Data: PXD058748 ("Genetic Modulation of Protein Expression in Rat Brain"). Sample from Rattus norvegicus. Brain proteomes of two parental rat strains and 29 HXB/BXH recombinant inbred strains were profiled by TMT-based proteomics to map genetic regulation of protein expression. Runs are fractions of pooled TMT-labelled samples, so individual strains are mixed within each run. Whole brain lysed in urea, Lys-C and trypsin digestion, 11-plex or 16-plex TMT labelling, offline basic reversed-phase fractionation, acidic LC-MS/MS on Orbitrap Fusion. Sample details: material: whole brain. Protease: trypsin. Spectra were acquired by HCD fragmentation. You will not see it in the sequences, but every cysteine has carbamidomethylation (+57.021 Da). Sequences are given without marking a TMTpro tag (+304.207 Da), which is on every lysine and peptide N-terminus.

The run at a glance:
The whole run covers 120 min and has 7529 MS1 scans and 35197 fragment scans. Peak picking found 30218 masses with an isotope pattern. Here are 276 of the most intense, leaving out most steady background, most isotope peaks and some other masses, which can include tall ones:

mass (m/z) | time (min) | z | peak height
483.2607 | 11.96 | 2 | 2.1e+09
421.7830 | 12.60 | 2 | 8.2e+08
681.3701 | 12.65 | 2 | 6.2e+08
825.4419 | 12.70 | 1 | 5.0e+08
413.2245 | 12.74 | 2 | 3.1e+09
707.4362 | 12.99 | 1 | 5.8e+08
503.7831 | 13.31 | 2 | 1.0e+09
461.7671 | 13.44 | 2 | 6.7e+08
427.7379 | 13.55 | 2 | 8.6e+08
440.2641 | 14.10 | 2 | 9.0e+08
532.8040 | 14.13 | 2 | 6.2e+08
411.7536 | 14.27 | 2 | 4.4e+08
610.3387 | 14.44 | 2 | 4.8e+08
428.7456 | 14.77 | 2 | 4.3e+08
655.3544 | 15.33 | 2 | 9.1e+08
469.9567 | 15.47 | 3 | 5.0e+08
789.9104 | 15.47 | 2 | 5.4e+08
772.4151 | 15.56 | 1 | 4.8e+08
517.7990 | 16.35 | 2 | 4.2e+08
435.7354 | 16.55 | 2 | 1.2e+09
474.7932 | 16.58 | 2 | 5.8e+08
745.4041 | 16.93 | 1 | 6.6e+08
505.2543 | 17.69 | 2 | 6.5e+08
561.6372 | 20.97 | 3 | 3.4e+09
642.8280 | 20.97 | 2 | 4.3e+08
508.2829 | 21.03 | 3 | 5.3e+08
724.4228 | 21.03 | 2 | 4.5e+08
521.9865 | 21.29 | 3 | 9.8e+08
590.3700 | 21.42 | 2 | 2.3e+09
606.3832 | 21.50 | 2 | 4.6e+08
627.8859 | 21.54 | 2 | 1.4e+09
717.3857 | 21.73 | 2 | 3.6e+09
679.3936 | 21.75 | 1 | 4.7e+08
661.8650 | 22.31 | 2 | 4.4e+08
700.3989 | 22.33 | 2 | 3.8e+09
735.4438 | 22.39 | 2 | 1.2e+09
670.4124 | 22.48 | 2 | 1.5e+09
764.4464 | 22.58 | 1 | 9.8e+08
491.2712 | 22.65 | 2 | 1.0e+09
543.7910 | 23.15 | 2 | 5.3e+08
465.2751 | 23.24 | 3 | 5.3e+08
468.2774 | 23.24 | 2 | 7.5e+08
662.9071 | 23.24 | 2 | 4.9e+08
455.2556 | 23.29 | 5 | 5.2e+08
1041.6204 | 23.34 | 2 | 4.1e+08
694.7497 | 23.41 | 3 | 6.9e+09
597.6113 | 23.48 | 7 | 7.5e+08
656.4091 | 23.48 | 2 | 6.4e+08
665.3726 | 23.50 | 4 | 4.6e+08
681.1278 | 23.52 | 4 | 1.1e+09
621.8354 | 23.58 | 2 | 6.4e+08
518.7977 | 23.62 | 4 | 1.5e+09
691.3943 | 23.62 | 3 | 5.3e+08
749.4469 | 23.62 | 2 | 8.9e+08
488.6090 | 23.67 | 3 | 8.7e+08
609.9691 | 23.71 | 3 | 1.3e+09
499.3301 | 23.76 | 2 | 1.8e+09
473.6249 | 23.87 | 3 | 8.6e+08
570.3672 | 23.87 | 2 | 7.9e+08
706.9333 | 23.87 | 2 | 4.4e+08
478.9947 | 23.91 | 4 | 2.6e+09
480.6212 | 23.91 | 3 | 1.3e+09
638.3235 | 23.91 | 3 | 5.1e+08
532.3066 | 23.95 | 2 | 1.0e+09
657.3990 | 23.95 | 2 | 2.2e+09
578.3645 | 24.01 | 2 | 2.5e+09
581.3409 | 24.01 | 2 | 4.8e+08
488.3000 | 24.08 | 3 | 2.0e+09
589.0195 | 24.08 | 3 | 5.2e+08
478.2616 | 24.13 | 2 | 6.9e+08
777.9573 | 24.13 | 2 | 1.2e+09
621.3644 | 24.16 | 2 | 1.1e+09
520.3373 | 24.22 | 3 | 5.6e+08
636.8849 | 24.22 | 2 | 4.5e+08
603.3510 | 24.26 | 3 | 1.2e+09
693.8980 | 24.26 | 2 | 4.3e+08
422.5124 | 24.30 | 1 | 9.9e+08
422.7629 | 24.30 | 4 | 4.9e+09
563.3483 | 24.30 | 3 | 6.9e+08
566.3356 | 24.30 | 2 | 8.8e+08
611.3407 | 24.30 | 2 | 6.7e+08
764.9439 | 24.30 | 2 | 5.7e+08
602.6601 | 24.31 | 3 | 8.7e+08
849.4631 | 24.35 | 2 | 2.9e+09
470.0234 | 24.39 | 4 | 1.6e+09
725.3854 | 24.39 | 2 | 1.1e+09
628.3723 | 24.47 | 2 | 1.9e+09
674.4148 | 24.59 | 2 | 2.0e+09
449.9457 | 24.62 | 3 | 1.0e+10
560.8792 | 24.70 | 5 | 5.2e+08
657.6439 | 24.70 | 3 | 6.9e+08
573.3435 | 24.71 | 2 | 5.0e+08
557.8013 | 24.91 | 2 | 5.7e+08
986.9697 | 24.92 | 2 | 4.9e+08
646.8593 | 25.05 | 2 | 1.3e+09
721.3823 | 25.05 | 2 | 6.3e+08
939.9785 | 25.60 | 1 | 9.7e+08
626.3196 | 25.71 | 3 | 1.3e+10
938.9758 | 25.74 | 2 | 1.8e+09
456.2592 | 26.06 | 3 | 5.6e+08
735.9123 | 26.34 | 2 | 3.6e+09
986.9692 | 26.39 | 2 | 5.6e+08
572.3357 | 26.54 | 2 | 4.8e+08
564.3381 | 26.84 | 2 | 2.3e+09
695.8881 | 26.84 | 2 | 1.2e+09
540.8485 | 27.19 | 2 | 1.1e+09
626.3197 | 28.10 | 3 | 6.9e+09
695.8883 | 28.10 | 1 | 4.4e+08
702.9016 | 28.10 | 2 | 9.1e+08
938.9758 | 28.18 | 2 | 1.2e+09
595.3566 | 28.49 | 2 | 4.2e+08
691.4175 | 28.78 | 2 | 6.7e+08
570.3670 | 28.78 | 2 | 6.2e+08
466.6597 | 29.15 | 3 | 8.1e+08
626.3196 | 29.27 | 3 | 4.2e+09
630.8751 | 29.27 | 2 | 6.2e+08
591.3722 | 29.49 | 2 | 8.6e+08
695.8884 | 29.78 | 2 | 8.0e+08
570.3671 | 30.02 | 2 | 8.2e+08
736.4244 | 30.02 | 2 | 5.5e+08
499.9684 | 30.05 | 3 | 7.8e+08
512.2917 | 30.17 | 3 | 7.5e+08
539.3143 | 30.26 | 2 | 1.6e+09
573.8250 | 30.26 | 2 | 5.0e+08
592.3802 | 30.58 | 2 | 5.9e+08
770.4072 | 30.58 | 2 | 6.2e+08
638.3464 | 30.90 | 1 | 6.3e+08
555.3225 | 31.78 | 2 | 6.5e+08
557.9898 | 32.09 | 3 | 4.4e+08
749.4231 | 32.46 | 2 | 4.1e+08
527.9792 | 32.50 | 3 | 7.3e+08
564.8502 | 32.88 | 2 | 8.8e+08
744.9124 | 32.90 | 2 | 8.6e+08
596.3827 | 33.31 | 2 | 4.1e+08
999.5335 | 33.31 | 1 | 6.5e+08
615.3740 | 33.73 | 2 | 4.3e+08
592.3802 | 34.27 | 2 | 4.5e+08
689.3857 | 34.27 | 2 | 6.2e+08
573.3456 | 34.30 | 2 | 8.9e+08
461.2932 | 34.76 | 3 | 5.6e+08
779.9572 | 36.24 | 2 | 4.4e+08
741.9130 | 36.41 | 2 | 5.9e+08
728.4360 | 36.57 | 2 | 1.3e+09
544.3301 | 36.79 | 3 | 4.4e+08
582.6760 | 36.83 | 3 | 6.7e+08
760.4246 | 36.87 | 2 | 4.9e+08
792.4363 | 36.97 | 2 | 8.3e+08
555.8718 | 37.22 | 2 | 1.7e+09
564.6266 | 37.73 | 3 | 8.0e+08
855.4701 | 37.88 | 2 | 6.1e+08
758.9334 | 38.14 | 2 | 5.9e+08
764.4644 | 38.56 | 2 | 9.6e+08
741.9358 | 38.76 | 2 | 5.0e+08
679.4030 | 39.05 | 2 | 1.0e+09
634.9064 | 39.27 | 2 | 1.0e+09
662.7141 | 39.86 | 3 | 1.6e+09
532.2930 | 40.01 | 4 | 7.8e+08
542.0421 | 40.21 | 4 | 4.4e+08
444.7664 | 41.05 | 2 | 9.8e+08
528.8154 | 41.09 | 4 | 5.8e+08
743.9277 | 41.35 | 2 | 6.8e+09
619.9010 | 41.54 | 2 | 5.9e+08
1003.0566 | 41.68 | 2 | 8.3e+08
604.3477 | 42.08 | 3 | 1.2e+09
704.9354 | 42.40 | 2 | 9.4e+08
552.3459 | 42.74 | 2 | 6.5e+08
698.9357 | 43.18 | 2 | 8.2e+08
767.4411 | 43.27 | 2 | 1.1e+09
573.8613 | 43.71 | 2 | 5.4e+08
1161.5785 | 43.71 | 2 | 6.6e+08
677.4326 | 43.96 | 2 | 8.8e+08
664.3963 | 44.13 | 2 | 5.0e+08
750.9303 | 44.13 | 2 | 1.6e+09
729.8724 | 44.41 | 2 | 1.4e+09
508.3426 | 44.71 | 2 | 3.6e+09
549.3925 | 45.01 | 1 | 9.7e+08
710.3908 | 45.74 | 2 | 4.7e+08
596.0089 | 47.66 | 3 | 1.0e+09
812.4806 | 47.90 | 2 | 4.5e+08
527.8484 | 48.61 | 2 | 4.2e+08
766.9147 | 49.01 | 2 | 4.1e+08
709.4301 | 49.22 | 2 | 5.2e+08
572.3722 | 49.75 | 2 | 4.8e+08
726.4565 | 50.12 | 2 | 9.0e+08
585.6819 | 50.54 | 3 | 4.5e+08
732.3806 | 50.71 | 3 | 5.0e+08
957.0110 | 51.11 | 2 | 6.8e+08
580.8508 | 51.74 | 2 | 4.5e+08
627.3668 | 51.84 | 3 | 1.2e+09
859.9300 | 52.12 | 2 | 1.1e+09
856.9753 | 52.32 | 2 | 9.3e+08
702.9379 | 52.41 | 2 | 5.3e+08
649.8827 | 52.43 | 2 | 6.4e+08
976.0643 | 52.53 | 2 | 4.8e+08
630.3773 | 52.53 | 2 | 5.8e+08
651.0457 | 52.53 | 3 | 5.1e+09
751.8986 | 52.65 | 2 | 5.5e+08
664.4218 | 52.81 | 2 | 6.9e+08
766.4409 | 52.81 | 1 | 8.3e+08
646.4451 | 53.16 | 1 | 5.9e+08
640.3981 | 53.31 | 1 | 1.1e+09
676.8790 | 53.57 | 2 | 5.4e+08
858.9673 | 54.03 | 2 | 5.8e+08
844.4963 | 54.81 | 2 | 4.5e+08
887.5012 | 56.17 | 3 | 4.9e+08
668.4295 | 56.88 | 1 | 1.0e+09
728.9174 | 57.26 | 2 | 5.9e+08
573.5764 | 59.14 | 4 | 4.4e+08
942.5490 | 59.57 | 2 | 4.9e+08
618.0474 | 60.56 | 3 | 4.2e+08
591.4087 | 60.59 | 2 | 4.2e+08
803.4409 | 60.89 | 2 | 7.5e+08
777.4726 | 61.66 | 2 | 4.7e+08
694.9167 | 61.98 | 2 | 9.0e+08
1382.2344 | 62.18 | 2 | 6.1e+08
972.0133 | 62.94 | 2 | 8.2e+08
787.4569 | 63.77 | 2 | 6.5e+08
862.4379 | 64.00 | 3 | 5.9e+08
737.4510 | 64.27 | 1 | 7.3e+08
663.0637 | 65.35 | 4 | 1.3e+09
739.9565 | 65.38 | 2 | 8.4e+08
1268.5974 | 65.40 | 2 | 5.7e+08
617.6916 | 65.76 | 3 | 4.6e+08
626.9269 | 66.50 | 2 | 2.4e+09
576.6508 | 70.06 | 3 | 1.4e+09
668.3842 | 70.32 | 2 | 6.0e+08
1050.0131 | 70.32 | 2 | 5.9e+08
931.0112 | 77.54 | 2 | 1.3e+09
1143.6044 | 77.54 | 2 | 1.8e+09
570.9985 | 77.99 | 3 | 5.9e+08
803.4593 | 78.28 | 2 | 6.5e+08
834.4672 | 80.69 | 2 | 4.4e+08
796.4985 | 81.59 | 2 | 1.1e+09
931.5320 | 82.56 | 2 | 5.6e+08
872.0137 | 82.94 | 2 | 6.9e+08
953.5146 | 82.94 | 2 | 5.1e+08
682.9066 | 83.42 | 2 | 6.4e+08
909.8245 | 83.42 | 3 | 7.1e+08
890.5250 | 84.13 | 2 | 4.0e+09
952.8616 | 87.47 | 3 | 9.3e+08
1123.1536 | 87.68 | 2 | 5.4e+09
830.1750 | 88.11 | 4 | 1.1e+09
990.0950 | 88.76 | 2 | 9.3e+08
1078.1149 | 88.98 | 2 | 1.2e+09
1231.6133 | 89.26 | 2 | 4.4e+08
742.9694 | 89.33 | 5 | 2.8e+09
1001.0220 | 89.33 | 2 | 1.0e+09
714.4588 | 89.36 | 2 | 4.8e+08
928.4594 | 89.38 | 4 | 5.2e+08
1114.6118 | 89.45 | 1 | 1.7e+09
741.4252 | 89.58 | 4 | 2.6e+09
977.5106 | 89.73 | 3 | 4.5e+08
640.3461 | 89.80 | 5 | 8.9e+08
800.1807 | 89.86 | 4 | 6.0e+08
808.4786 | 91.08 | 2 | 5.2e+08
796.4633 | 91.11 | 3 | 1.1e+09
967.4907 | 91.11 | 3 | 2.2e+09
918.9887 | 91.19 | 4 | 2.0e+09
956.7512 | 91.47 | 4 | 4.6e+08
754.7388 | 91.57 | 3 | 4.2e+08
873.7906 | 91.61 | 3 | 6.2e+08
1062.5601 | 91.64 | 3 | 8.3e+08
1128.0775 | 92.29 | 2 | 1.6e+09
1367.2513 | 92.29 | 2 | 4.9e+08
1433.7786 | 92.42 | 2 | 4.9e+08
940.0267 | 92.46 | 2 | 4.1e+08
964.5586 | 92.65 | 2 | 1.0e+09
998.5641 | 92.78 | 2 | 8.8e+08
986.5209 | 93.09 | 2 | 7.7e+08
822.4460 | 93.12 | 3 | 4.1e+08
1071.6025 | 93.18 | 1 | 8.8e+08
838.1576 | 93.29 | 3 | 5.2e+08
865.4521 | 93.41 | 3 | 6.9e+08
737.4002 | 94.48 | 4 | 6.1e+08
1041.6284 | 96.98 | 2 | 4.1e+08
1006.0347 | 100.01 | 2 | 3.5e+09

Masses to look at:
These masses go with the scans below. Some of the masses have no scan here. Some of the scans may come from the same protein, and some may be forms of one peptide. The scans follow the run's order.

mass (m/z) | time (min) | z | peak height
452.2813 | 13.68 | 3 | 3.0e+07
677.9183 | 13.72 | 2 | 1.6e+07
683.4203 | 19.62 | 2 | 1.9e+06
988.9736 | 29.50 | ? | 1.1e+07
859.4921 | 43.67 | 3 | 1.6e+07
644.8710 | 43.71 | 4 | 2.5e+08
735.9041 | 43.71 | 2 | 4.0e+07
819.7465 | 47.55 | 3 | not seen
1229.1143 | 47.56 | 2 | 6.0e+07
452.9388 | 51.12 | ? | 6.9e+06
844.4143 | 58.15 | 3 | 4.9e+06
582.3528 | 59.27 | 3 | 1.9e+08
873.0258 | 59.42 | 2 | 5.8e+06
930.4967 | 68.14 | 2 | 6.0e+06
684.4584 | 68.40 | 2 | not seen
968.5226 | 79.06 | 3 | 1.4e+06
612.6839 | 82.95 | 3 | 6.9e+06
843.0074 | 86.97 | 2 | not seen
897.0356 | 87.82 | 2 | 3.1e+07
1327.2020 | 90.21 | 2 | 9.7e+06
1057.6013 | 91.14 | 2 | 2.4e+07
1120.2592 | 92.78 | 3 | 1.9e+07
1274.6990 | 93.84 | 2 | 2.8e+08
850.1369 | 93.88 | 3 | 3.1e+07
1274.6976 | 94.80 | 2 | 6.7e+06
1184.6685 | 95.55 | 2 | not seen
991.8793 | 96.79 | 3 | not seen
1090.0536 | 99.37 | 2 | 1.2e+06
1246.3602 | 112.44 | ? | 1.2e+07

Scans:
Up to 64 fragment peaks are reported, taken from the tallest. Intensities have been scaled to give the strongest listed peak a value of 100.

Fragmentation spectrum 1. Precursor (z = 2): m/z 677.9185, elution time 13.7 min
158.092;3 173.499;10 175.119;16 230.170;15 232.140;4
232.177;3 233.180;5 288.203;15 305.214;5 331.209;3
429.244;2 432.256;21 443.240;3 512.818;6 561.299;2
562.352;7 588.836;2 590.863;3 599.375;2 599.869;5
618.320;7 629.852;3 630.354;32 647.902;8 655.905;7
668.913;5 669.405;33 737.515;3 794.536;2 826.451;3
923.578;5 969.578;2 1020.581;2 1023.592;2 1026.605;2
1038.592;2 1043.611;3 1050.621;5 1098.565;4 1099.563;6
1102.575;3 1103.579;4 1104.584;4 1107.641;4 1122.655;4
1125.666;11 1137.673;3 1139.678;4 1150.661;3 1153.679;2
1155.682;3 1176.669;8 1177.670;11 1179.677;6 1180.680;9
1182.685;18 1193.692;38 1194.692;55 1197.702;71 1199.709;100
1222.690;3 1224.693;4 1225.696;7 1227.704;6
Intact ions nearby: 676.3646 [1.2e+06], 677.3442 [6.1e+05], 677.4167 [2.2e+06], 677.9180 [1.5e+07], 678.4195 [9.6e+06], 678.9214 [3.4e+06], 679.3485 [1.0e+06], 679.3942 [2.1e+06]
Leading candidate: KGETVGR (strong, 90%)
Explained peaks: 158.09 -> y1-NH3 | 175.12 -> y1 | 232.14 -> y2 | 305.21 -> cleaved tag | 331.21 -> y3 | 432.26 -> y4 | 512.82 -> b4++ | 561.30 -> y5 | 562.35 -> b5++ | 590.86 -> b6++ | 618.32 -> y6 | 668.91 -> precursor-H2O++ | 669.41 -> precursor-NH3++ | 737.52 -> b1 | 794.54 -> b2 | 923.58 -> b3

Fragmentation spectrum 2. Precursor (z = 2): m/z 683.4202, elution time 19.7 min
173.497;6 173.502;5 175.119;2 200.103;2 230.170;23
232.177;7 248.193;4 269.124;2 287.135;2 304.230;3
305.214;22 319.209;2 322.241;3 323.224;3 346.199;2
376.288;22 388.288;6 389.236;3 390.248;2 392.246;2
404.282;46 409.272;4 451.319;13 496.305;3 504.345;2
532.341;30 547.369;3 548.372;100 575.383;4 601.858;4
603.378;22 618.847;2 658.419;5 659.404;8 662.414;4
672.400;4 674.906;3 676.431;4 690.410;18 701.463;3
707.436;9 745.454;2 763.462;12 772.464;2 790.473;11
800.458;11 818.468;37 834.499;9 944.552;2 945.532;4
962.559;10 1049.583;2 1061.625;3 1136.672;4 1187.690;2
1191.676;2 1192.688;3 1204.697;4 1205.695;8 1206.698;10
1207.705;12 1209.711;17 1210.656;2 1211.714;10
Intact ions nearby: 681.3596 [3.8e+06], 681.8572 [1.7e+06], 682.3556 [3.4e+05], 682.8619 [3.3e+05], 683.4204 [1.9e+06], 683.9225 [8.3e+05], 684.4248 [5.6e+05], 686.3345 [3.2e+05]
Leading candidate: VQASQPK (very strong, 99%)
Explained peaks: 200.10 -> internal QA | 269.12 -> internal QAS-H2O | 287.14 -> internal QAS | 305.21 -> cleaved tag | 376.29 -> a1 | 404.28 -> b1 | 451.32 -> y1 | 504.35 -> a2 | 532.34 -> b2 | 548.37 -> y2 | 575.38 -> a3 | 603.38 -> b3 | 658.42 -> y3-H2O | 659.40 -> y3-NH3 | 662.41 -> a4 | 672.40 -> b4-H2O | 674.91 -> precursor-NH3++ | 676.43 -> y3 | 690.41 -> b4 | 745.45 -> y4-H2O | 763.46 -> y4 | 790.47 -> a5 | 800.46 -> b5-H2O | 818.47 -> b5 | 834.50 -> y5 | 944.55 -> y6-H2O | 945.53 -> y6-NH3 | 962.56 -> y6

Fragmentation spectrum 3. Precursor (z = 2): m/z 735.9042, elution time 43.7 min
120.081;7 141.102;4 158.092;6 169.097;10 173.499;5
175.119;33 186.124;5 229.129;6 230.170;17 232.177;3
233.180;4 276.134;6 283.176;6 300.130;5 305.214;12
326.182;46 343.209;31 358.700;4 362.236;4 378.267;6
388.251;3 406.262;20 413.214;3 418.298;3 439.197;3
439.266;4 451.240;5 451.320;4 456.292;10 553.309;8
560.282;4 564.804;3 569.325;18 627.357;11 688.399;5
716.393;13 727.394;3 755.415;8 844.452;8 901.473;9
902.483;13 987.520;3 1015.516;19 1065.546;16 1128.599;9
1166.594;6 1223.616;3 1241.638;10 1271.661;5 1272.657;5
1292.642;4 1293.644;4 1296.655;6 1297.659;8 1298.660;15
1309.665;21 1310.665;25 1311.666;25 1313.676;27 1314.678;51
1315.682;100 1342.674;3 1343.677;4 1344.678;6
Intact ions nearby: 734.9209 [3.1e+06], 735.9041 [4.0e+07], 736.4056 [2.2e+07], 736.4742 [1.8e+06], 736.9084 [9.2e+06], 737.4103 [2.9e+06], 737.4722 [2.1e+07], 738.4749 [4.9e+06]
Leading candidate: TYFQGNLPAR (very strong, 99%)
Explained peaks: 120.08 -> imm(F) | 141.10 -> internal PA-CO | 158.09 -> y1-NH3 | 169.10 -> internal PA | 175.12 -> y1 | 229.13 -> y2-NH3 | 276.13 -> internal FQ | 300.13 -> internal QGN | 305.21 -> cleaved tag | 326.18 -> y3-NH3 | 343.21 -> y3 | 378.27 -> a1 | 406.26 -> b1 | 413.21 -> internal QGNL | 439.20 -> internal YFQ | 439.27 -> y4-NH3 | 456.29 -> y4 | 553.31 -> y5-NH3 | 569.33 -> b2 | 627.36 -> y6 | 688.40 -> a3 | 716.39 -> b3 | 727.39 -> precursor-NH3++ | 755.42 -> y7 | 844.45 -> b4 | 901.47 -> b5 | 902.48 -> y8 | 987.52 -> a6 | 1015.52 -> b6 | 1065.55 -> y9 | 1128.60 -> b7

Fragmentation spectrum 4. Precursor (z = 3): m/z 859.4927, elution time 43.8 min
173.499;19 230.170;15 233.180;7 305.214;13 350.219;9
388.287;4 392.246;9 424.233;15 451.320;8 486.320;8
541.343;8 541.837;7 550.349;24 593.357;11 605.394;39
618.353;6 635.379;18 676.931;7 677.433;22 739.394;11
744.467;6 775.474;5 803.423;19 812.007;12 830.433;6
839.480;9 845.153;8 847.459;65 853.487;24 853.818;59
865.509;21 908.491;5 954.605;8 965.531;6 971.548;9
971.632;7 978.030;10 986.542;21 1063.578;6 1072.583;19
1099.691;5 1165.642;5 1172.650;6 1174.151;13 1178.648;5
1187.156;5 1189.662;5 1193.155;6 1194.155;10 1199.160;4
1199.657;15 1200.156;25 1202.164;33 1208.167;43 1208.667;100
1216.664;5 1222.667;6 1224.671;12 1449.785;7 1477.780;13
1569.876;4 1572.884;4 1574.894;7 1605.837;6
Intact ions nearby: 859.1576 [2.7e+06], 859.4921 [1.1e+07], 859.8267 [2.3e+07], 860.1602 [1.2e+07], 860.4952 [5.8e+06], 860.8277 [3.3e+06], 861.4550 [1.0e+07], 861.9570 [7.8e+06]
Leading candidate: SSRPDTLLSSEQPLRPGK (strong, 90%)
Explained peaks: 305.21 -> cleaved tag | 392.25 -> b1 | 424.23 -> b5++ | 451.32 -> y1 | 486.32 -> y6++ | 541.84 -> y7-NH3++ | 550.35 -> y7++ | 605.39 -> y3 | 618.35 -> b3-NH3 | 635.38 -> b3 | 739.39 -> b11++ | 744.47 -> y4-NH3 | 803.42 -> b12++ | 830.43 -> b5-NH3 | 847.46 -> b5 | 853.49 -> precursor-H2O+++ | 853.82 -> precursor-NH3+++ | 865.51 -> y13++ | 908.49 -> b14++ | 954.61 -> y6-NH3 | 971.55 -> y15++ | 971.63 -> y6 | 978.03 -> b15-NH3++ | 986.54 -> b15++ | 1063.58 -> b17++ | 1099.69 -> y7 | 1449.79 -> a11 | 1477.78 -> b11 | 1605.84 -> b12

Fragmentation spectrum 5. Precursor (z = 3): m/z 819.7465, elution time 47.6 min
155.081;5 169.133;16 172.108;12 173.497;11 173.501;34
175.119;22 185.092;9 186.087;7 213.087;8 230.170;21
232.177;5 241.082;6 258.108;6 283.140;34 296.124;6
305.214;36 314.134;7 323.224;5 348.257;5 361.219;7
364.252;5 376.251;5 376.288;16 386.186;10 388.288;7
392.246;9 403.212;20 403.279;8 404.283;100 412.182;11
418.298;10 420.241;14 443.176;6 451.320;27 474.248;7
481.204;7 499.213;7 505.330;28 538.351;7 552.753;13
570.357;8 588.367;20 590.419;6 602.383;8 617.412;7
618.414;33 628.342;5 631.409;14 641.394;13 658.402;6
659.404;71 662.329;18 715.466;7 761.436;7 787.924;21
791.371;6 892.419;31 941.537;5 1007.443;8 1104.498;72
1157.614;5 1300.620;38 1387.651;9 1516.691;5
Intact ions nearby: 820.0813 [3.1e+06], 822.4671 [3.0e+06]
Leading candidate: VPSAPGQESPVPDTESTAPMR (very strong, 99%)
Explained peaks: 155.08 -> internal PG | 175.12 -> y1 | 185.09 -> internal PS | 186.09 -> internal GQ | 213.09 -> internal PD | 258.11 -> internal QE | 283.14 -> internal PGQ | 296.12 -> internal ESP-H2O | 305.21 -> cleaved tag | 314.13 -> internal ESP | 376.29 -> a1 | 386.19 -> y3-NH3 | 403.21 -> y3 | 404.28 -> b1 | 412.18 -> internal PGQE | 443.18 -> internal PDTE | 474.25 -> y4 | 499.21 -> internal PGQES | 552.75 -> y10++ | 570.36 -> b3-H2O | 588.37 -> b3 | 631.41 -> a4 | 641.39 -> b4-H2O | 659.40 -> b4 | 662.33 -> y6 | 791.37 -> y7 | 892.42 -> y8 | 941.54 -> b7 | 1007.44 -> y9 | 1104.50 -> y10 | 1157.61 -> b9 | 1300.62 -> y12 | 1387.65 -> y13 | 1516.69 -> y14

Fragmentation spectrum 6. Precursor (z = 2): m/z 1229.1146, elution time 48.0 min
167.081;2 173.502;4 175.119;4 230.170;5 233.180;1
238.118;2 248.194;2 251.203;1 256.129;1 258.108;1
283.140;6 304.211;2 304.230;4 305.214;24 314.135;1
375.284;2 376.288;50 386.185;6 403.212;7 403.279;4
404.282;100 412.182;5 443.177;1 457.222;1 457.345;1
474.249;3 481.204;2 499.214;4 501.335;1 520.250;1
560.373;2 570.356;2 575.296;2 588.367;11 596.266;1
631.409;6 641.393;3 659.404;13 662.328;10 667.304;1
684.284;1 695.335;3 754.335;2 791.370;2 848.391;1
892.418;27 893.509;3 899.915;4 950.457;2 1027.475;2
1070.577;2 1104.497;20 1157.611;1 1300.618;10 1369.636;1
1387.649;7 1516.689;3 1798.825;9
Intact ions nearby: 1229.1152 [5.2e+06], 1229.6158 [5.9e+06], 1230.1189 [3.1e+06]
The same neutral mass as scan 5, in a different charge state and at about the same time. The peaks in common include scan 5's y4, y6, y7, y8, y10, y12, y13 and y14.
Leading candidate: VPSAPGQESPVPDTESTAPMR (very strong, 99%)
Explained peaks: 175.12 -> y1 | 238.12 -> internal PSA-H2O | 256.13 -> internal PSA | 258.11 -> internal QE | 283.14 -> internal PGQ | 305.21 -> cleaved tag | 314.14 -> internal ESP | 376.29 -> a1 | 386.19 -> y3-NH3 | 403.21 -> y3 | 404.28 -> b1 | 412.18 -> internal PGQE | 443.18 -> internal PDTE | 457.22 -> y4-NH3 | 474.25 -> y4 | 499.21 -> internal PGQES | 501.34 -> b2 | 560.37 -> a3 | 570.36 -> b3-H2O | 575.30 -> y5 | 588.37 -> b3 | 596.27 -> internal PGQESP | 631.41 -> a4 | 641.39 -> b4-H2O | 659.40 -> b4 | 662.33 -> y6 | 791.37 -> y7 | 892.42 -> y8 | 899.92 -> y17++ | 1027.48 -> y20++ | 1070.58 -> b8 | 1104.50 -> y10 | 1157.61 -> b9 | 1300.62 -> y12 | 1369.64 -> y13-H2O | 1387.65 -> y13 | 1516.69 -> y14 | 1798.83 -> y17

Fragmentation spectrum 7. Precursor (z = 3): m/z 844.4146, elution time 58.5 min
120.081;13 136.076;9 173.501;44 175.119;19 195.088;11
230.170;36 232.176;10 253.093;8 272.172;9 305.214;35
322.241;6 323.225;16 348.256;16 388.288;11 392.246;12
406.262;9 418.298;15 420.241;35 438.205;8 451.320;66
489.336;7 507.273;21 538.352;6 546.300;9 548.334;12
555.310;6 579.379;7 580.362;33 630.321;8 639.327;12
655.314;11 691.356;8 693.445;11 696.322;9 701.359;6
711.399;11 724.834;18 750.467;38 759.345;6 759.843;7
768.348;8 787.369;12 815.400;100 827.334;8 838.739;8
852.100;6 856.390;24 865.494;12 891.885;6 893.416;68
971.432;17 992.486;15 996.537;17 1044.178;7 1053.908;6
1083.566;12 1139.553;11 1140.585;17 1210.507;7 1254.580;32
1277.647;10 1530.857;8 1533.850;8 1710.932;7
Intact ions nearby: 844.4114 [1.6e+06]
Leading candidate: DSPSSDVFDHGSMDGLEK (very strong, 99%)
Explained peaks: 120.08 -> imm(F) | 195.09 -> internal HG | 253.09 -> internal DH | 305.21 -> cleaved tag | 392.25 -> a1 | 420.24 -> b1 | 451.32 -> y1 | 507.27 -> b2 | 580.36 -> y2 | 630.32 -> y9-H2O++ | 639.33 -> y9++ | 691.36 -> b4 | 693.45 -> y3 | 696.32 -> b10++ | 724.83 -> b11++ | 750.47 -> y4 | 759.35 -> b12-H2O++ | 759.84 -> b12-H2O++ isotope | 768.35 -> b12++ | 838.74 -> precursor-NH3+++ | 865.49 -> y5 | 893.42 -> b6 | 992.49 -> b7 | 996.54 -> y6 | 1083.57 -> y7 | 1139.55 -> b8 | 1140.59 -> y8 | 1254.58 -> b9 | 1277.65 -> y9

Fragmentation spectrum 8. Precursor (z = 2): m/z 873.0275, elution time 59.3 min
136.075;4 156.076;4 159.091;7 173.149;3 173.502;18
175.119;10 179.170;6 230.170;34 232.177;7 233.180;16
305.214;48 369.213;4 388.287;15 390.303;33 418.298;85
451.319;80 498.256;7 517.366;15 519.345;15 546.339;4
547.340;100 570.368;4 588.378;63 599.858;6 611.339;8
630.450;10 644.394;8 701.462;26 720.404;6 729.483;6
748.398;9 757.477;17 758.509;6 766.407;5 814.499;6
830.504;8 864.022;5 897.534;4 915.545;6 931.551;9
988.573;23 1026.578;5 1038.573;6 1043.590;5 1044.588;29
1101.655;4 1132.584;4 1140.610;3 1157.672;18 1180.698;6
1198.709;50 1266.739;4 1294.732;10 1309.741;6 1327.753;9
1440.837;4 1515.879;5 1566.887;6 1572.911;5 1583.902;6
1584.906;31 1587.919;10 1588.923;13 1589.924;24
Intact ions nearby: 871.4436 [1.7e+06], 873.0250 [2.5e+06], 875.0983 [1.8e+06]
Leading candidate: LEPLGTELHK (very strong, 99%)
Explained peaks: 305.21 -> cleaved tag | 369.21 -> internal PLGT | 390.30 -> a1 | 418.30 -> b1 | 451.32 -> y1 | 498.26 -> internal PLGTE | 519.35 -> a2 | 547.34 -> b2 | 570.37 -> y2-H2O | 588.38 -> y2 | 599.86 -> y8++ | 611.34 -> internal PLGTEL | 644.39 -> b3 | 701.46 -> y3 | 729.48 -> a4 | 757.48 -> b4 | 814.50 -> b5 | 830.50 -> y4 | 864.02 -> precursor-H2O++ | 897.53 -> b6-H2O | 915.55 -> b6 | 931.55 -> y5 | 988.57 -> y6 | 1026.58 -> b7-H2O | 1044.59 -> b7 | 1101.66 -> y7 | 1157.67 -> b8 | 1180.70 -> y8-H2O | 1198.71 -> y8 | 1266.74 -> a9 | 1294.73 -> b9 | 1309.74 -> y9-H2O | 1327.75 -> y9

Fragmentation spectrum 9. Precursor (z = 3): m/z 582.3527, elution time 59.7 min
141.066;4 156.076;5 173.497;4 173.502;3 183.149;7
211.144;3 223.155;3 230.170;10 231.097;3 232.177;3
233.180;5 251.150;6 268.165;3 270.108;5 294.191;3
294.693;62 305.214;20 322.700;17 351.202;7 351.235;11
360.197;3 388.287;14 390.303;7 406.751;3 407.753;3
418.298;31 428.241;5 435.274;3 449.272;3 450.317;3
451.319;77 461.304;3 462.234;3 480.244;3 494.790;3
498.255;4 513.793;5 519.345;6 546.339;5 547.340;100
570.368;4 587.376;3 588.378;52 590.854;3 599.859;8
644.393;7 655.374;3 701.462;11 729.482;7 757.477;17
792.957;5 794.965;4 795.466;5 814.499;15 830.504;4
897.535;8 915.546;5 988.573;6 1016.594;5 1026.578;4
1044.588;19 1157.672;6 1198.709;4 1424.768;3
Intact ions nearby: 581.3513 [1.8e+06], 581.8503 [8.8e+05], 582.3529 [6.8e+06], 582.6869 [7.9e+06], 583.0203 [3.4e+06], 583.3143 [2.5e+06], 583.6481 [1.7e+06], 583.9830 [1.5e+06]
The same neutral mass as scan 8, in a different charge state and at about the same time. Shared peaks include that scan's b8, y1, y2, y3, y4, y6, y8 and y8++.
Leading candidate: LEPLGTELHK (very strong, 99%)
Explained peaks: 183.15 -> internal PL-CO | 211.14 -> internal PL | 223.16 -> internal LH-CO | 231.10 -> internal TE | 251.15 -> internal LH | 268.17 -> internal PLG | 294.69 -> y2++ | 305.21 -> cleaved tag | 351.24 -> y3++ | 390.30 -> a1 | 406.75 -> y4-H2O++ | 418.30 -> b1 | 451.32 -> y1 | 494.79 -> y6++ | 498.26 -> internal PLGTE | 519.35 -> a2 | 547.34 -> b2 | 570.37 -> y2-H2O | 588.38 -> y2 | 590.85 -> y8-H2O++ | 599.86 -> y8++ | 644.39 -> b3 | 655.37 -> y9-H2O++ | 701.46 -> y3 | 729.48 -> a4 | 757.48 -> b4 | 814.50 -> b5 | 830.50 -> y4 | 897.54 -> b6-H2O | 915.55 -> b6 | 988.57 -> y6 | 1016.59 -> a7 | 1026.58 -> b7-H2O | 1044.59 -> b7 | 1157.67 -> b8 | 1198.71 -> y8

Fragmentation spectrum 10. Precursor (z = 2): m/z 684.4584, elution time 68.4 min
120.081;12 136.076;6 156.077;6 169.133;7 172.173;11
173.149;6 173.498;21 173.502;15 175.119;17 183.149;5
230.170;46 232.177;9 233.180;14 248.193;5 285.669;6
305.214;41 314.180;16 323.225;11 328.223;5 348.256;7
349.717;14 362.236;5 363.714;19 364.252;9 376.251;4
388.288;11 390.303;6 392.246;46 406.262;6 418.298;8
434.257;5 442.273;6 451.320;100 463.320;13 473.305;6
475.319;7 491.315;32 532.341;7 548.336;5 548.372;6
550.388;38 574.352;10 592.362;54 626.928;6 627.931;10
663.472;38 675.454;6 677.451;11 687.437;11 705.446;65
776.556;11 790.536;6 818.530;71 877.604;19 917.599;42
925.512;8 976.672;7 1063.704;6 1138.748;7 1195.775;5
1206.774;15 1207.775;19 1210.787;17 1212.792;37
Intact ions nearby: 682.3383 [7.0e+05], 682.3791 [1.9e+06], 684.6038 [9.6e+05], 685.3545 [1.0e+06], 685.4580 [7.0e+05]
Leading candidate: SVTLLVK (strong, 90%)
Explained peaks: 305.21 -> cleaved tag | 328.22 -> internal TLL | 364.25 -> a1 | 392.25 -> b1 | 451.32 -> y1 | 463.32 -> a2 | 473.31 -> b2-H2O | 491.32 -> b2 | 550.39 -> y2 | 574.35 -> b3-H2O | 592.36 -> b3 | 663.47 -> y3 | 675.45 -> precursor-H2O++ | 677.45 -> a4 | 687.44 -> b4-H2O | 705.45 -> b4 | 776.56 -> y4 | 790.54 -> a5 | 818.53 -> b5 | 877.60 -> y5 | 917.60 -> b6 | 976.67 -> y6

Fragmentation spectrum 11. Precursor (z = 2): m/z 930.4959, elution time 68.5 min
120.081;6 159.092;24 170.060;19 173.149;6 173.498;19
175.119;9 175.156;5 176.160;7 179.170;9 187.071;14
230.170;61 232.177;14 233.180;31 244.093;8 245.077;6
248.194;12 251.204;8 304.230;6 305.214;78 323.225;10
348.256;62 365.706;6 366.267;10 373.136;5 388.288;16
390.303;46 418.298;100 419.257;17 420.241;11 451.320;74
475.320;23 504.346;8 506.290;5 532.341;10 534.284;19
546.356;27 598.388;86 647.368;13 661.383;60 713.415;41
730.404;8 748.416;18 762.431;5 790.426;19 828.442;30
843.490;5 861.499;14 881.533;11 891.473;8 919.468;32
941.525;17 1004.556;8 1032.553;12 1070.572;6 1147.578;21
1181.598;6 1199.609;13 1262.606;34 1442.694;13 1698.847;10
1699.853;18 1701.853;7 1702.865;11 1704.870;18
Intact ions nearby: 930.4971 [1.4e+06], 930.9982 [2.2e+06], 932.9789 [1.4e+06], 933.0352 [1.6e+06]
Leading candidate: IGADEEIDDFK (very strong, 99%)
Explained peaks: 120.08 -> imm(F) | 187.07 -> internal AD | 244.09 -> internal GAD | 245.08 -> internal DE | 305.21 -> cleaved tag | 373.14 -> internal GADE | 390.30 -> a1 | 418.30 -> b1 | 451.32 -> y1 | 475.32 -> b2 | 546.36 -> b3 | 598.39 -> y2 | 661.38 -> b4 | 713.42 -> y3 | 762.43 -> a5 | 790.43 -> b5 | 828.44 -> y4 | 891.47 -> a6 | 919.47 -> b6 | 941.53 -> y5 | 1004.56 -> a7 | 1032.55 -> b7 | 1070.57 -> y6 | 1147.58 -> b8 | 1181.60 -> y7-H2O | 1199.61 -> y7 | 1262.61 -> b9 | 1442.69 -> y10

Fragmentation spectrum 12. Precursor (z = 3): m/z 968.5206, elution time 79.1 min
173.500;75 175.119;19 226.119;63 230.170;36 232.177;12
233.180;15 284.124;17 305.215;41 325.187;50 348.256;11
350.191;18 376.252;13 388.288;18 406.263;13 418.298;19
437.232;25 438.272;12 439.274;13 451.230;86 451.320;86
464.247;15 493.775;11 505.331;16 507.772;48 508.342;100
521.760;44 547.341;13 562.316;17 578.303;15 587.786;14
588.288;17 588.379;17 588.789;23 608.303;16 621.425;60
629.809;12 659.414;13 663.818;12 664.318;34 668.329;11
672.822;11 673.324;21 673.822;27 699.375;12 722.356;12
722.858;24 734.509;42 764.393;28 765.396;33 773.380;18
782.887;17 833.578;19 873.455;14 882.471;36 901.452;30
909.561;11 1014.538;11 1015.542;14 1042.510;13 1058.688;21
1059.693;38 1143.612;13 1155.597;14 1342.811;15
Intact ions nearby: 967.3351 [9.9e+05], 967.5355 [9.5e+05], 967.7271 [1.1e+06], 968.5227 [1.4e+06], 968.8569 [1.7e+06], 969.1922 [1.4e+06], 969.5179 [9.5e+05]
Leading candidate: IEGCHICTSVTPGEPQVLLGK (very strong, 99%)
Explained peaks: 284.12 -> internal PGE | 305.22 -> cleaved tag | 325.19 -> internal PQV | 418.30 -> b1 | 438.27 -> internal PQVL | 451.23 -> b5++ | 451.32 -> y1 | 507.77 -> b6++ | 508.34 -> y2 | 547.34 -> b2 | 587.79 -> b7++ | 588.29 -> b7++ isotope | 588.79 -> b7++ 2nd isotope | 608.30 -> internal PGEPQV | 621.43 -> y3 | 672.82 -> b9-H2O++ | 722.36 -> b10-H2O++ | 734.51 -> y4 | 764.39 -> b4 | 833.58 -> y5 | 873.46 -> a5 | 901.45 -> b5 | 1014.54 -> b6 | 1015.54 -> b6 isotope | 1058.69 -> y7

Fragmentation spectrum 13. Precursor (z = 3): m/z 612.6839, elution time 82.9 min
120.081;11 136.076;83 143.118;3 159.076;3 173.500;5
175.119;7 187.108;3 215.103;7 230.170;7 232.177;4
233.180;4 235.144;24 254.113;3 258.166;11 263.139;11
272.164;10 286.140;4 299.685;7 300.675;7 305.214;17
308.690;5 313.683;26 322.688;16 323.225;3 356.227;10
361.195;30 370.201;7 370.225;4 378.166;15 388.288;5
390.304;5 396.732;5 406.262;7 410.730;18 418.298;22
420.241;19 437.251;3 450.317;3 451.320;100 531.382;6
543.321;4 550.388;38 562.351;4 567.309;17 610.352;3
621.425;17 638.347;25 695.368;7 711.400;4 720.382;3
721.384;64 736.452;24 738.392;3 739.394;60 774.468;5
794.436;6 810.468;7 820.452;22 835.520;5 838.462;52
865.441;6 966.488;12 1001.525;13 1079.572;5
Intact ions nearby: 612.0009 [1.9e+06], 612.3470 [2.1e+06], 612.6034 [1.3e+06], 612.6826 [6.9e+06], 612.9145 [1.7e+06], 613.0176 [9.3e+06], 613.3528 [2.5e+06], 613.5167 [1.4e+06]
Leading candidate: DFATVYVDAVK (very strong, 99%)
Explained peaks: 120.08 -> imm(F) | 136.08 -> imm(Y) | 187.11 -> internal VD-CO | 215.10 -> internal VD | 235.14 -> internal VY-CO | 263.14 -> internal VY | 286.14 -> internal VDA | 305.21 -> cleaved tag | 378.17 -> internal YVD | 420.24 -> b1 | 451.32 -> y1 | 550.39 -> y2 | 567.31 -> b2 | 610.35 -> a3 | 621.43 -> y3 | 638.35 -> b3 | 711.40 -> a4 | 721.38 -> b4-H2O | 736.45 -> y4 | 739.39 -> b4 | 810.47 -> a5 | 820.45 -> b5-H2O | 835.52 -> y5 | 838.46 -> b5 | 1001.53 -> b6

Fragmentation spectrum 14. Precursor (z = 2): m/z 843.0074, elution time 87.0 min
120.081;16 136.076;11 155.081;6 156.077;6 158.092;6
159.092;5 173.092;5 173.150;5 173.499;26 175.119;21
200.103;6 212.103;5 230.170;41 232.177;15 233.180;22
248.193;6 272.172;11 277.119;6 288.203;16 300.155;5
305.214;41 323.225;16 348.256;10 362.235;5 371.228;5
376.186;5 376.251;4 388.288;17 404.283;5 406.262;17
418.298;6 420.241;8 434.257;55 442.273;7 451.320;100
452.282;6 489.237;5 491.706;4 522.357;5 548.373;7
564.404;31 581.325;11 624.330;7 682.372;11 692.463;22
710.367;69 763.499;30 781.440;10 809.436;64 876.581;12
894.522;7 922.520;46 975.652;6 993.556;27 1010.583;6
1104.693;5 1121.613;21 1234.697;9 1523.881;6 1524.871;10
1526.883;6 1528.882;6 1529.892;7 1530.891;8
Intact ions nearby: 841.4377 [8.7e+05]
Leading candidate: EFEVIAQIK (very strong, 99%)
Explained peaks: 120.08 -> imm(F) | 200.10 -> internal AQ | 277.12 -> internal FE | 305.21 -> cleaved tag | 376.19 -> internal FEV | 406.26 -> a1 | 434.26 -> b1 | 451.32 -> y1 | 564.40 -> y2 | 581.33 -> b2 | 682.37 -> a3 | 692.46 -> y3 | 710.37 -> b3 | 763.50 -> y4 | 781.44 -> a4 | 809.44 -> b4 | 876.58 -> y5 | 894.52 -> a5 | 922.52 -> b5 | 975.65 -> y6 | 993.56 -> b6 | 1104.69 -> y7 | 1121.61 -> b7 | 1234.70 -> b8

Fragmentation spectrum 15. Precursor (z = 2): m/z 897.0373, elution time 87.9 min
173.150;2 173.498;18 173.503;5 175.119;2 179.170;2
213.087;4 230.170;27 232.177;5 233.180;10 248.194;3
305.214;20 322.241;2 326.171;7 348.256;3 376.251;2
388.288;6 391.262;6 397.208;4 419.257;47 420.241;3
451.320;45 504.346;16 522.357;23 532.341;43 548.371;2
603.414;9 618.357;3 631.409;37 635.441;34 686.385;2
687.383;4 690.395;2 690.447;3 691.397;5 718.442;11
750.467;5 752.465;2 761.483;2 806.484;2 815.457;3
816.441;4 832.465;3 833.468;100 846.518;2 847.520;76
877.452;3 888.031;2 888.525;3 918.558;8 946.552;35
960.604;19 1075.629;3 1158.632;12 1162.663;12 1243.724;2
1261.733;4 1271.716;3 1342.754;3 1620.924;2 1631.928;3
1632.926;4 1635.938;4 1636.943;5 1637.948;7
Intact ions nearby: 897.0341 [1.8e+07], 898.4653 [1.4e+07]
Leading candidate: NLVSDIPDLAK (very strong, 99%)
Explained peaks: 213.09 -> internal PD | 305.21 -> cleaved tag | 326.17 -> internal DIP | 391.26 -> a1 | 397.21 -> internal PDLA | 419.26 -> b1 | 451.32 -> y1 | 504.35 -> a2 | 522.36 -> y2 | 532.34 -> b2 | 603.41 -> a3 | 631.41 -> b3 | 635.44 -> y3 | 690.45 -> a4 | 718.44 -> b4 | 750.47 -> y4 | 815.46 -> b5-H2O | 816.44 -> b5-NH3 | 833.47 -> b5 | 847.52 -> y5 | 888.03 -> precursor-H2O++ | 888.53 -> precursor-NH3++ | 918.56 -> a6 | 946.55 -> b6 | 960.60 -> y6 | 1075.63 -> y7 | 1158.63 -> b8 | 1162.66 -> y8 | 1243.72 -> y9-H2O | 1261.73 -> y9 | 1271.72 -> b9 | 1342.75 -> b10

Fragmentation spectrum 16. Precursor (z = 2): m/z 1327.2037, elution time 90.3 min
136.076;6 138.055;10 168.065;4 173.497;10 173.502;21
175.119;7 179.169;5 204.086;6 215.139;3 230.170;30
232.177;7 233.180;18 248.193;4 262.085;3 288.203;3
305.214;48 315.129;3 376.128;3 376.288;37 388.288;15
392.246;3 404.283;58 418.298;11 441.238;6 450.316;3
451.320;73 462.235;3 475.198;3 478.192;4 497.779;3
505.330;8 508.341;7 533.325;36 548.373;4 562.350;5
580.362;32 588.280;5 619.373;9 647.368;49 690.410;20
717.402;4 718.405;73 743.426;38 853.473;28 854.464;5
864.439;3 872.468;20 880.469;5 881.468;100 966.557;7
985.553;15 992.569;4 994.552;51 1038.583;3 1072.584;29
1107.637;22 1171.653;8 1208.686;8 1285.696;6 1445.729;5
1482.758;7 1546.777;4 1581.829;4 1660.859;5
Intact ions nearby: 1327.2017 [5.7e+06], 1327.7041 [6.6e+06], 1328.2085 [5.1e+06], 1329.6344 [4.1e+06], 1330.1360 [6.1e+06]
Leading candidate: VENAYILTCNVSLEYEK (very strong, 99%)
Explained peaks: 136.08 -> imm(Y) | 215.14 -> internal LT | 262.09 -> internal TC | 305.21 -> cleaved tag | 315.13 -> internal ENA | 376.13 -> internal TCN | 376.29 -> a1 | 404.28 -> b1 | 451.32 -> y1 | 462.24 -> internal NAYI | 475.20 -> internal TCNV | 478.19 -> internal ENAY | 505.33 -> a2 | 533.33 -> b2 | 562.35 -> y2-H2O | 580.36 -> y2 | 619.37 -> a3 | 647.37 -> b3 | 690.41 -> a4 | 718.41 -> b4 | 743.43 -> y3 | 853.47 -> a5 | 854.46 -> y4-H2O | 864.44 -> b5-NH3 | 872.47 -> y4 | 881.47 -> b5 | 966.56 -> a6 | 985.55 -> y5 | 994.55 -> b6 | 1072.58 -> y6 | 1107.64 -> b7 | 1171.65 -> y7 | 1208.69 -> b8 | 1285.70 -> y8 | 1445.73 -> y9 | 1482.76 -> b10 | 1546.78 -> y10 | 1581.83 -> b11

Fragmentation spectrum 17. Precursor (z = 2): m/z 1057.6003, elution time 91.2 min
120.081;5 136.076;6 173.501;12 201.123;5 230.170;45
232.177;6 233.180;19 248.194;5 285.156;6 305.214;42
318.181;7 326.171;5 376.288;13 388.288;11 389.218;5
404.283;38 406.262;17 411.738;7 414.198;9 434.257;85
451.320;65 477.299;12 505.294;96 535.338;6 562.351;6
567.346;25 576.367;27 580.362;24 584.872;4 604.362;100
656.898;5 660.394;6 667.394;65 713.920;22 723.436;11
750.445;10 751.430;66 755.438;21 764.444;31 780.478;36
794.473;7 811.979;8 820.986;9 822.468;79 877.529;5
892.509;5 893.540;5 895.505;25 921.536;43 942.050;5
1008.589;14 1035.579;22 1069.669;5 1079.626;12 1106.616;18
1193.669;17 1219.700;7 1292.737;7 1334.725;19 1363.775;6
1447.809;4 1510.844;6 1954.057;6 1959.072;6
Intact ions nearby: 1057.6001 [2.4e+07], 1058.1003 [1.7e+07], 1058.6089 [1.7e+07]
Leading candidate: EAVFAVNALDISEK (very strong, 99%)
Explained peaks: 120.08 -> imm(F) | 201.12 -> internal IS | 285.16 -> internal AVN | 305.21 -> cleaved tag | 318.18 -> internal AVF | 389.22 -> internal AVFA | 406.26 -> a1 | 414.20 -> internal NALD | 434.26 -> b1 | 451.32 -> y1 | 477.30 -> a2 | 505.29 -> b2 | 562.35 -> y2-H2O | 576.37 -> a3 | 580.36 -> y2 | 604.36 -> b3 | 667.39 -> y3 | 723.44 -> a4 | 751.43 -> b4 | 780.48 -> y4 | 794.47 -> a5 | 822.47 -> b5 | 893.54 -> a6 | 895.51 -> y5 | 921.54 -> b6 | 1008.59 -> y6 | 1035.58 -> b7 | 1079.63 -> y7 | 1106.62 -> b8 | 1193.67 -> y8 | 1219.70 -> b9 | 1292.74 -> y9 | 1334.73 -> b10 | 1363.78 -> y10 | 1447.81 -> b11 | 1510.84 -> y11

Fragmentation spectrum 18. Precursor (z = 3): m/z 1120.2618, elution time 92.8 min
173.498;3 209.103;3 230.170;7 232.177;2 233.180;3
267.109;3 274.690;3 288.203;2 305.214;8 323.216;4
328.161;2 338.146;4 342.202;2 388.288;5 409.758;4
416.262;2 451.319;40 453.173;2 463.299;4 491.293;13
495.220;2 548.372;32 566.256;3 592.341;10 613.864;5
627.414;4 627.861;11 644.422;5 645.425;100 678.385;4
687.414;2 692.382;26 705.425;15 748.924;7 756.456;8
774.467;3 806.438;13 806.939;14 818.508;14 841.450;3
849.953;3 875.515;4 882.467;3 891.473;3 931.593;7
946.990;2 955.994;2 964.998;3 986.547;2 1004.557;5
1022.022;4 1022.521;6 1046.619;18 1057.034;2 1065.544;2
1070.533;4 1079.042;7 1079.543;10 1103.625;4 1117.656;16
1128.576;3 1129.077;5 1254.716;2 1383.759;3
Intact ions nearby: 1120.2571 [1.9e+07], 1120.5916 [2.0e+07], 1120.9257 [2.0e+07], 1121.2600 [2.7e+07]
Leading candidate: WTILLDAHEIDSTENNVVETEPPK (very strong, 99%)
Explained peaks: 209.10 -> internal AH | 267.11 -> internal HE | 274.69 -> y2++ | 305.21 -> cleaved tag | 323.22 -> y3++ | 328.16 -> internal NNV | 338.15 -> internal AHE | 342.20 -> internal LLD | 451.32 -> y1 | 453.17 -> internal DAHE | 463.30 -> a1 | 491.29 -> b1 | 495.22 -> internal HEID | 548.37 -> y2 | 592.34 -> b2 | 627.41 -> y3-H2O | 627.86 -> b8++ | 645.43 -> y3 | 687.41 -> b3-H2O | 692.38 -> b9++ | 705.43 -> b3 | 748.92 -> b10++ | 756.46 -> y4-H2O | 774.47 -> y4 | 806.44 -> b11++ | 806.94 -> b11++ isotope | 818.51 -> b4 | 849.95 -> b12++ | 875.52 -> y5 | 891.47 -> b13-H2O++ | 931.59 -> b5 | 955.99 -> b14-H2O++ | 965.00 -> b14++ | 986.55 -> y6-H2O | 1004.56 -> y6 | 1022.02 -> b15++ | 1022.52 -> b15++ isotope | 1046.62 -> b6 | 1070.53 -> b16-NH3++ | 1079.04 -> b16++ | 1079.54 -> b16++ isotope | 1103.63 -> y7 | 1117.66 -> b7 | 1128.58 -> b17++ | 1129.08 -> b17++ isotope | 1254.72 -> b8 | 1383.76 -> b9

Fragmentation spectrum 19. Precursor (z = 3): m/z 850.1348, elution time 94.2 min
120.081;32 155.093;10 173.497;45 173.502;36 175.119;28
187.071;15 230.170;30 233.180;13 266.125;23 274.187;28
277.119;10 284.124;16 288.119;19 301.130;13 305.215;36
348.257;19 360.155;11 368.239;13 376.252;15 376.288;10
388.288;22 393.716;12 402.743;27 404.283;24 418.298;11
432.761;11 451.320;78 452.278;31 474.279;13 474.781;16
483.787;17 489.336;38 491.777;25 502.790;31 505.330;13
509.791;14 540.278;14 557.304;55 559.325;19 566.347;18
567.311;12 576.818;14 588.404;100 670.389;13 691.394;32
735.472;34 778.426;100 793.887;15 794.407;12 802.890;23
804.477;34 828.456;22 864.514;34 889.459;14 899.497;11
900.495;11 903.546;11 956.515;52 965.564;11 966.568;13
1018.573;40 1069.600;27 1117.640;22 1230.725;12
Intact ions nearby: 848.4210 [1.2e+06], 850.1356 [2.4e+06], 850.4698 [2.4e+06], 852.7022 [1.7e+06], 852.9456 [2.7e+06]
Leading candidate: AIVFETGEAGSILGAGTLPGEVR (very strong, 99%)
Explained peaks: 120.08 -> imm(F) | 175.12 -> y1 | 274.19 -> y2 | 284.12 -> internal PGE | 288.12 -> internal ETG | 305.22 -> cleaved tag | 348.26 -> a1 | 376.25 -> b1 | 489.34 -> b2 | 540.28 -> y5-NH3 | 557.30 -> y5 | 588.40 -> b3 | 670.39 -> y6 | 735.47 -> b4 | 828.46 -> y8 | 864.51 -> b5 | 899.50 -> y9 | 900.50 -> y9 isotope | 956.52 -> y10 | 965.56 -> b6 | 966.57 -> b6 isotope | 1069.60 -> y11

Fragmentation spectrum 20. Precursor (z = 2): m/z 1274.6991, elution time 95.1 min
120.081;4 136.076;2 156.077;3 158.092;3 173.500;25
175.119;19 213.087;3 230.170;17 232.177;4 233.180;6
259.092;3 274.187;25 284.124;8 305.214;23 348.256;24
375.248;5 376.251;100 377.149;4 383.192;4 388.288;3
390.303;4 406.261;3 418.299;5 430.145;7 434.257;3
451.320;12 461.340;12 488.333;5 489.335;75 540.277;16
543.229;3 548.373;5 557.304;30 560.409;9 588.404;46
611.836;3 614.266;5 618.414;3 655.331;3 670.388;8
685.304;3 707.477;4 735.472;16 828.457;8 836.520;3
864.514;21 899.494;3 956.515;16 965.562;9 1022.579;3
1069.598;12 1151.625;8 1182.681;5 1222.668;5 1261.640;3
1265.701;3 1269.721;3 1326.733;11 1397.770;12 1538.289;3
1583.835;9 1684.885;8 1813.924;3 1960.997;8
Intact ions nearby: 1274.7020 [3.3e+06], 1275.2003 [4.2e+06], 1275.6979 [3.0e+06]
The same neutral mass as scan 19, in a different charge state. The peaks in common include that scan's y1, y2, y5, y6, y8, y9, y10 and y11.
Leading candidate: AIVFETGEAGSILGAGTLPGEVR (very strong, 99%)
Explained peaks: 120.08 -> imm(F) | 158.09 -> y1-NH3 | 175.12 -> y1 | 274.19 -> y2 | 284.12 -> internal PGE | 305.21 -> cleaved tag | 348.26 -> a1 | 376.25 -> b1 | 383.19 -> internal PGEV | 461.34 -> a2 | 489.34 -> b2 | 540.28 -> y5-NH3 | 557.30 -> y5 | 560.41 -> a3 | 588.40 -> b3 | 670.39 -> y6 | 707.48 -> a4 | 735.47 -> b4 | 828.46 -> y8 | 836.52 -> a5 | 864.51 -> b5 | 899.49 -> y9 | 956.52 -> y10 | 965.56 -> b6 | 1022.58 -> b7 | 1069.60 -> y11 | 1151.63 -> b8 | 1182.68 -> y12 | 1222.67 -> b9 | 1265.70 -> precursor-H2O++ | 1269.72 -> y13 | 1326.73 -> y14 | 1397.77 -> y15 | 1583.84 -> y17 | 1684.89 -> y18 | 1813.92 -> y19 | 1961.00 -> y20

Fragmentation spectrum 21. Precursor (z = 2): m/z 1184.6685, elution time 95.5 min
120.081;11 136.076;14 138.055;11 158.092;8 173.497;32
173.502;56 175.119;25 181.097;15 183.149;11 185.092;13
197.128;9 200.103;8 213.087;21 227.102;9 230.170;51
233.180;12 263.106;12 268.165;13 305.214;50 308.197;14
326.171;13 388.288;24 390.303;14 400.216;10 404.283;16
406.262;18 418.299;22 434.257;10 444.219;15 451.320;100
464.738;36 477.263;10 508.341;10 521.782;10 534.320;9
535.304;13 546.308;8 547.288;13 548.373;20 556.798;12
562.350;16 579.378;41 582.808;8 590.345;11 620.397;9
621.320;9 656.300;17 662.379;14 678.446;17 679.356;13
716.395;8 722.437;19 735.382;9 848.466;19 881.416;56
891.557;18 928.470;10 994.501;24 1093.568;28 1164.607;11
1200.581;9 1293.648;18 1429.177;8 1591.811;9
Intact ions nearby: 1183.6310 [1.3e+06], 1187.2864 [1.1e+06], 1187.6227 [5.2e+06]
Leading candidate: TESGSDLVAEIANVVQK (very strong, 99%)
Explained peaks: 305.21 -> cleaved tag | 406.26 -> b1 | 451.32 -> y1 | 535.30 -> b2 | 562.35 -> y2-NH3 | 579.38 -> y2 | 678.45 -> y3 | 679.36 -> b4 | 881.42 -> b6 | 891.56 -> y5 | 994.50 -> b7 | 1093.57 -> b8 | 1164.61 -> b9 | 1293.65 -> b10 | 1591.81 -> b13

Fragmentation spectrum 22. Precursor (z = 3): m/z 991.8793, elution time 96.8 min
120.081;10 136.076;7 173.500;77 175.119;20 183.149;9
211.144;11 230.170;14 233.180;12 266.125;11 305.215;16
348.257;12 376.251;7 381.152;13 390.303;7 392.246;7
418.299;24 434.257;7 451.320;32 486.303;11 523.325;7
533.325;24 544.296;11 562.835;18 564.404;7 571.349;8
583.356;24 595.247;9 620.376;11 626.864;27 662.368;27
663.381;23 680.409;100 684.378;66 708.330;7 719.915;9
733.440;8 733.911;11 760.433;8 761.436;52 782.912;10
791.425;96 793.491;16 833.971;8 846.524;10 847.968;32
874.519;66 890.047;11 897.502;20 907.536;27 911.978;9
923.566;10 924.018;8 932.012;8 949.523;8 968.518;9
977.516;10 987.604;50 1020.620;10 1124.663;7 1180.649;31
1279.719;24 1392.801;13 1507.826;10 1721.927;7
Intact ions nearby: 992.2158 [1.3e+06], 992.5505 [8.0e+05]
Leading candidate: IDEVLLHQDVDLVCINLPPPLTR (very strong, 99%)
Explained peaks: 175.12 -> y1 | 183.15 -> internal LP-CO | 211.14 -> internal LP | 266.13 -> internal HQ | 305.22 -> cleaved tag | 381.15 -> internal HQD | 390.30 -> a1 | 418.30 -> b1 | 486.30 -> y4 | 533.33 -> b2 | 562.84 -> b7++ | 583.36 -> y5 | 626.86 -> b8++ | 662.37 -> b3 | 663.38 -> y6-NH3 | 680.41 -> y6 | 684.38 -> b9++ | 733.44 -> a4 | 733.91 -> b10++ | 761.44 -> b4 | 782.91 -> b11-NH3++ | 791.43 -> b11++ | 793.49 -> y7 | 846.52 -> a5 | 847.97 -> b12++ | 874.52 -> b5 | 897.50 -> b13++ | 907.54 -> y8 | 968.52 -> b14-H2O++ | 977.52 -> b14++ | 987.60 -> b6 | 1020.62 -> y9 | 1124.66 -> b7 | 1180.65 -> y10 | 1279.72 -> y11 | 1392.80 -> y12 | 1507.83 -> y13 | 1721.93 -> y15

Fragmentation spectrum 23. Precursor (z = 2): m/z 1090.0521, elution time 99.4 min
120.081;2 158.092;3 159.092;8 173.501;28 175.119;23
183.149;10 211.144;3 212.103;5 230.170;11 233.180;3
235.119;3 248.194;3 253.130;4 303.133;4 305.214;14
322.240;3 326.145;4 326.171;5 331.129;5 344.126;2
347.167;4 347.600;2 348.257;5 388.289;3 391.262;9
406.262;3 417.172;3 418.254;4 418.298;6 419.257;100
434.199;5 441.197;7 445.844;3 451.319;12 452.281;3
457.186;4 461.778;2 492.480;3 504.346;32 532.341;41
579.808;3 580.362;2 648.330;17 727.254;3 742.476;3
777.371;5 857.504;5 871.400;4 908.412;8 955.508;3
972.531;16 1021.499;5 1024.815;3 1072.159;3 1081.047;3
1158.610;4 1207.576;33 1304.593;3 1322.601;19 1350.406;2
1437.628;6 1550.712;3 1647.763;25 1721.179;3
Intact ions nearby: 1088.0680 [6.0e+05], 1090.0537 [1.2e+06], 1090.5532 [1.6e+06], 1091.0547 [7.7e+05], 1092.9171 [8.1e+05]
Leading candidate: NIPIDDWIMETISGDR (very strong, 99%)
Explained peaks: 158.09 -> y1-NH3 | 159.09 -> imm(W) | 175.12 -> y1 | 183.15 -> internal IP-CO | 211.14 -> internal IP | 305.21 -> cleaved tag | 326.17 -> internal PID | 347.17 -> y3 | 391.26 -> a1 | 417.17 -> y4-NH3 | 419.26 -> b1 | 434.20 -> y4 | 441.20 -> internal PIDD | 504.35 -> a2 | 532.34 -> b2 | 648.33 -> y6 | 742.48 -> b4 | 777.37 -> y7 | 857.50 -> b5 | 908.41 -> y8 | 955.51 -> b6-NH3 | 972.53 -> b6 | 1021.50 -> y9 | 1081.05 -> precursor-H2O++ | 1158.61 -> b7 | 1207.58 -> y10 | 1304.59 -> y11-H2O | 1322.60 -> y11 | 1437.63 -> y12 | 1550.71 -> y13 | 1647.76 -> y14

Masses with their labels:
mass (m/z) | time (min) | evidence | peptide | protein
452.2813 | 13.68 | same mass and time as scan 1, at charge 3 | KGETVGR | Map1a
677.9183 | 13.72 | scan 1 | KGETVGR | Map1a
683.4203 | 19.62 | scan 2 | VQASQPK | Chl1
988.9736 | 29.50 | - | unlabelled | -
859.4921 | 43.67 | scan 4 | SSRPDTLLSSEQPLRPGK | Map1a
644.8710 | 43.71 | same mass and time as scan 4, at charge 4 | SSRPDTLLSSEQPLRPGK | Map1a
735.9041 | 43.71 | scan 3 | TYFQGNLPAR | Rida
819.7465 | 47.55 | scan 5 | VPSAPGQESPVPDTESTAPMR | Map1a
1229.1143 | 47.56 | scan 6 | VPSAPGQESPVPDTESTAPMR | Map1a
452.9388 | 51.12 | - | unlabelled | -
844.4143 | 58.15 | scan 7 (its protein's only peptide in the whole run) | DSPSSDVFDHGSMDGLEK | Ank3 (rests on one peptide)
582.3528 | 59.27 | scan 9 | LEPLGTELHK | Apoa1
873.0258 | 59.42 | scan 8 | LEPLGTELHK | Apoa1
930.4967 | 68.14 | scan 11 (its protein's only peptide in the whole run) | IGADEEIDDFK | Ppil4 (rests on one peptide)
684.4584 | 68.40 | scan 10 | SVTLLVK | Cct6a
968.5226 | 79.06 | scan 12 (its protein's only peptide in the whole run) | IEGCHICTSVTPGEPQVLLGK | Kif21b (rests on one peptide)
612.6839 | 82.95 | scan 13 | DFATVYVDAVK | Apoa1
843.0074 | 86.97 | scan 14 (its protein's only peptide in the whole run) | EFEVIAQIK | Ralgds (rests on one peptide)
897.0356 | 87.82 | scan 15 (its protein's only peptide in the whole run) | NLVSDIPDLAK | Tiam1 (rests on one peptide)
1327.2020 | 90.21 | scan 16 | VENAYILTCNVSLEYEK | Cct6a
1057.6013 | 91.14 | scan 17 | EAVFAVNALDISEK | Sema4d
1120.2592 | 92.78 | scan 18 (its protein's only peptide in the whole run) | WTILLDAHEIDSTENNVVETEPPK | Dgkq (rests on one peptide)
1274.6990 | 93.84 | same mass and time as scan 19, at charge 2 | AIVFETGEAGSILGAGTLPGEVR | a variant or close relative of Map1a
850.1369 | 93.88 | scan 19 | AIVFETGEAGSILGAGTLPGEVR | a variant or close relative of Map1a
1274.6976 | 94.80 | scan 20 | AIVFETGEAGSILGAGTLPGEVR | a variant or close relative of Map1a
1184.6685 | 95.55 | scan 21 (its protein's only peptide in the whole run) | TESGSDLVAEIANVVQK | Pam (rests on one peptide)
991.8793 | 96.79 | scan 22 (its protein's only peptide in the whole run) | IDEVLLHQDVDLVCINLPPPLTR | Gfod1 (rests on one peptide)
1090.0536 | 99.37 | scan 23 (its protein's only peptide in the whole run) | NIPIDDWIMETISGDR | Dcc (rests on one peptide)
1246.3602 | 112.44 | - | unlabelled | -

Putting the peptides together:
- Scans 1, 4, 5, 6, 19 and 20: 4 peptides of Microtubule-associated protein 1A (Map1a, P34926) or of its close relatives.
- Scans 8, 9 and 13: 2 peptides of Apolipoprotein A-I (Apoa1, P04639). These scans cover residues 36-46 and 142-151 of its 259 residues.
- Scans 10 and 16: 2 peptides of T-complex protein 1 subunit zeta (Cct6a, F7ELS2). These scans cover residues 225-241 and 403-409 of its 563 residues.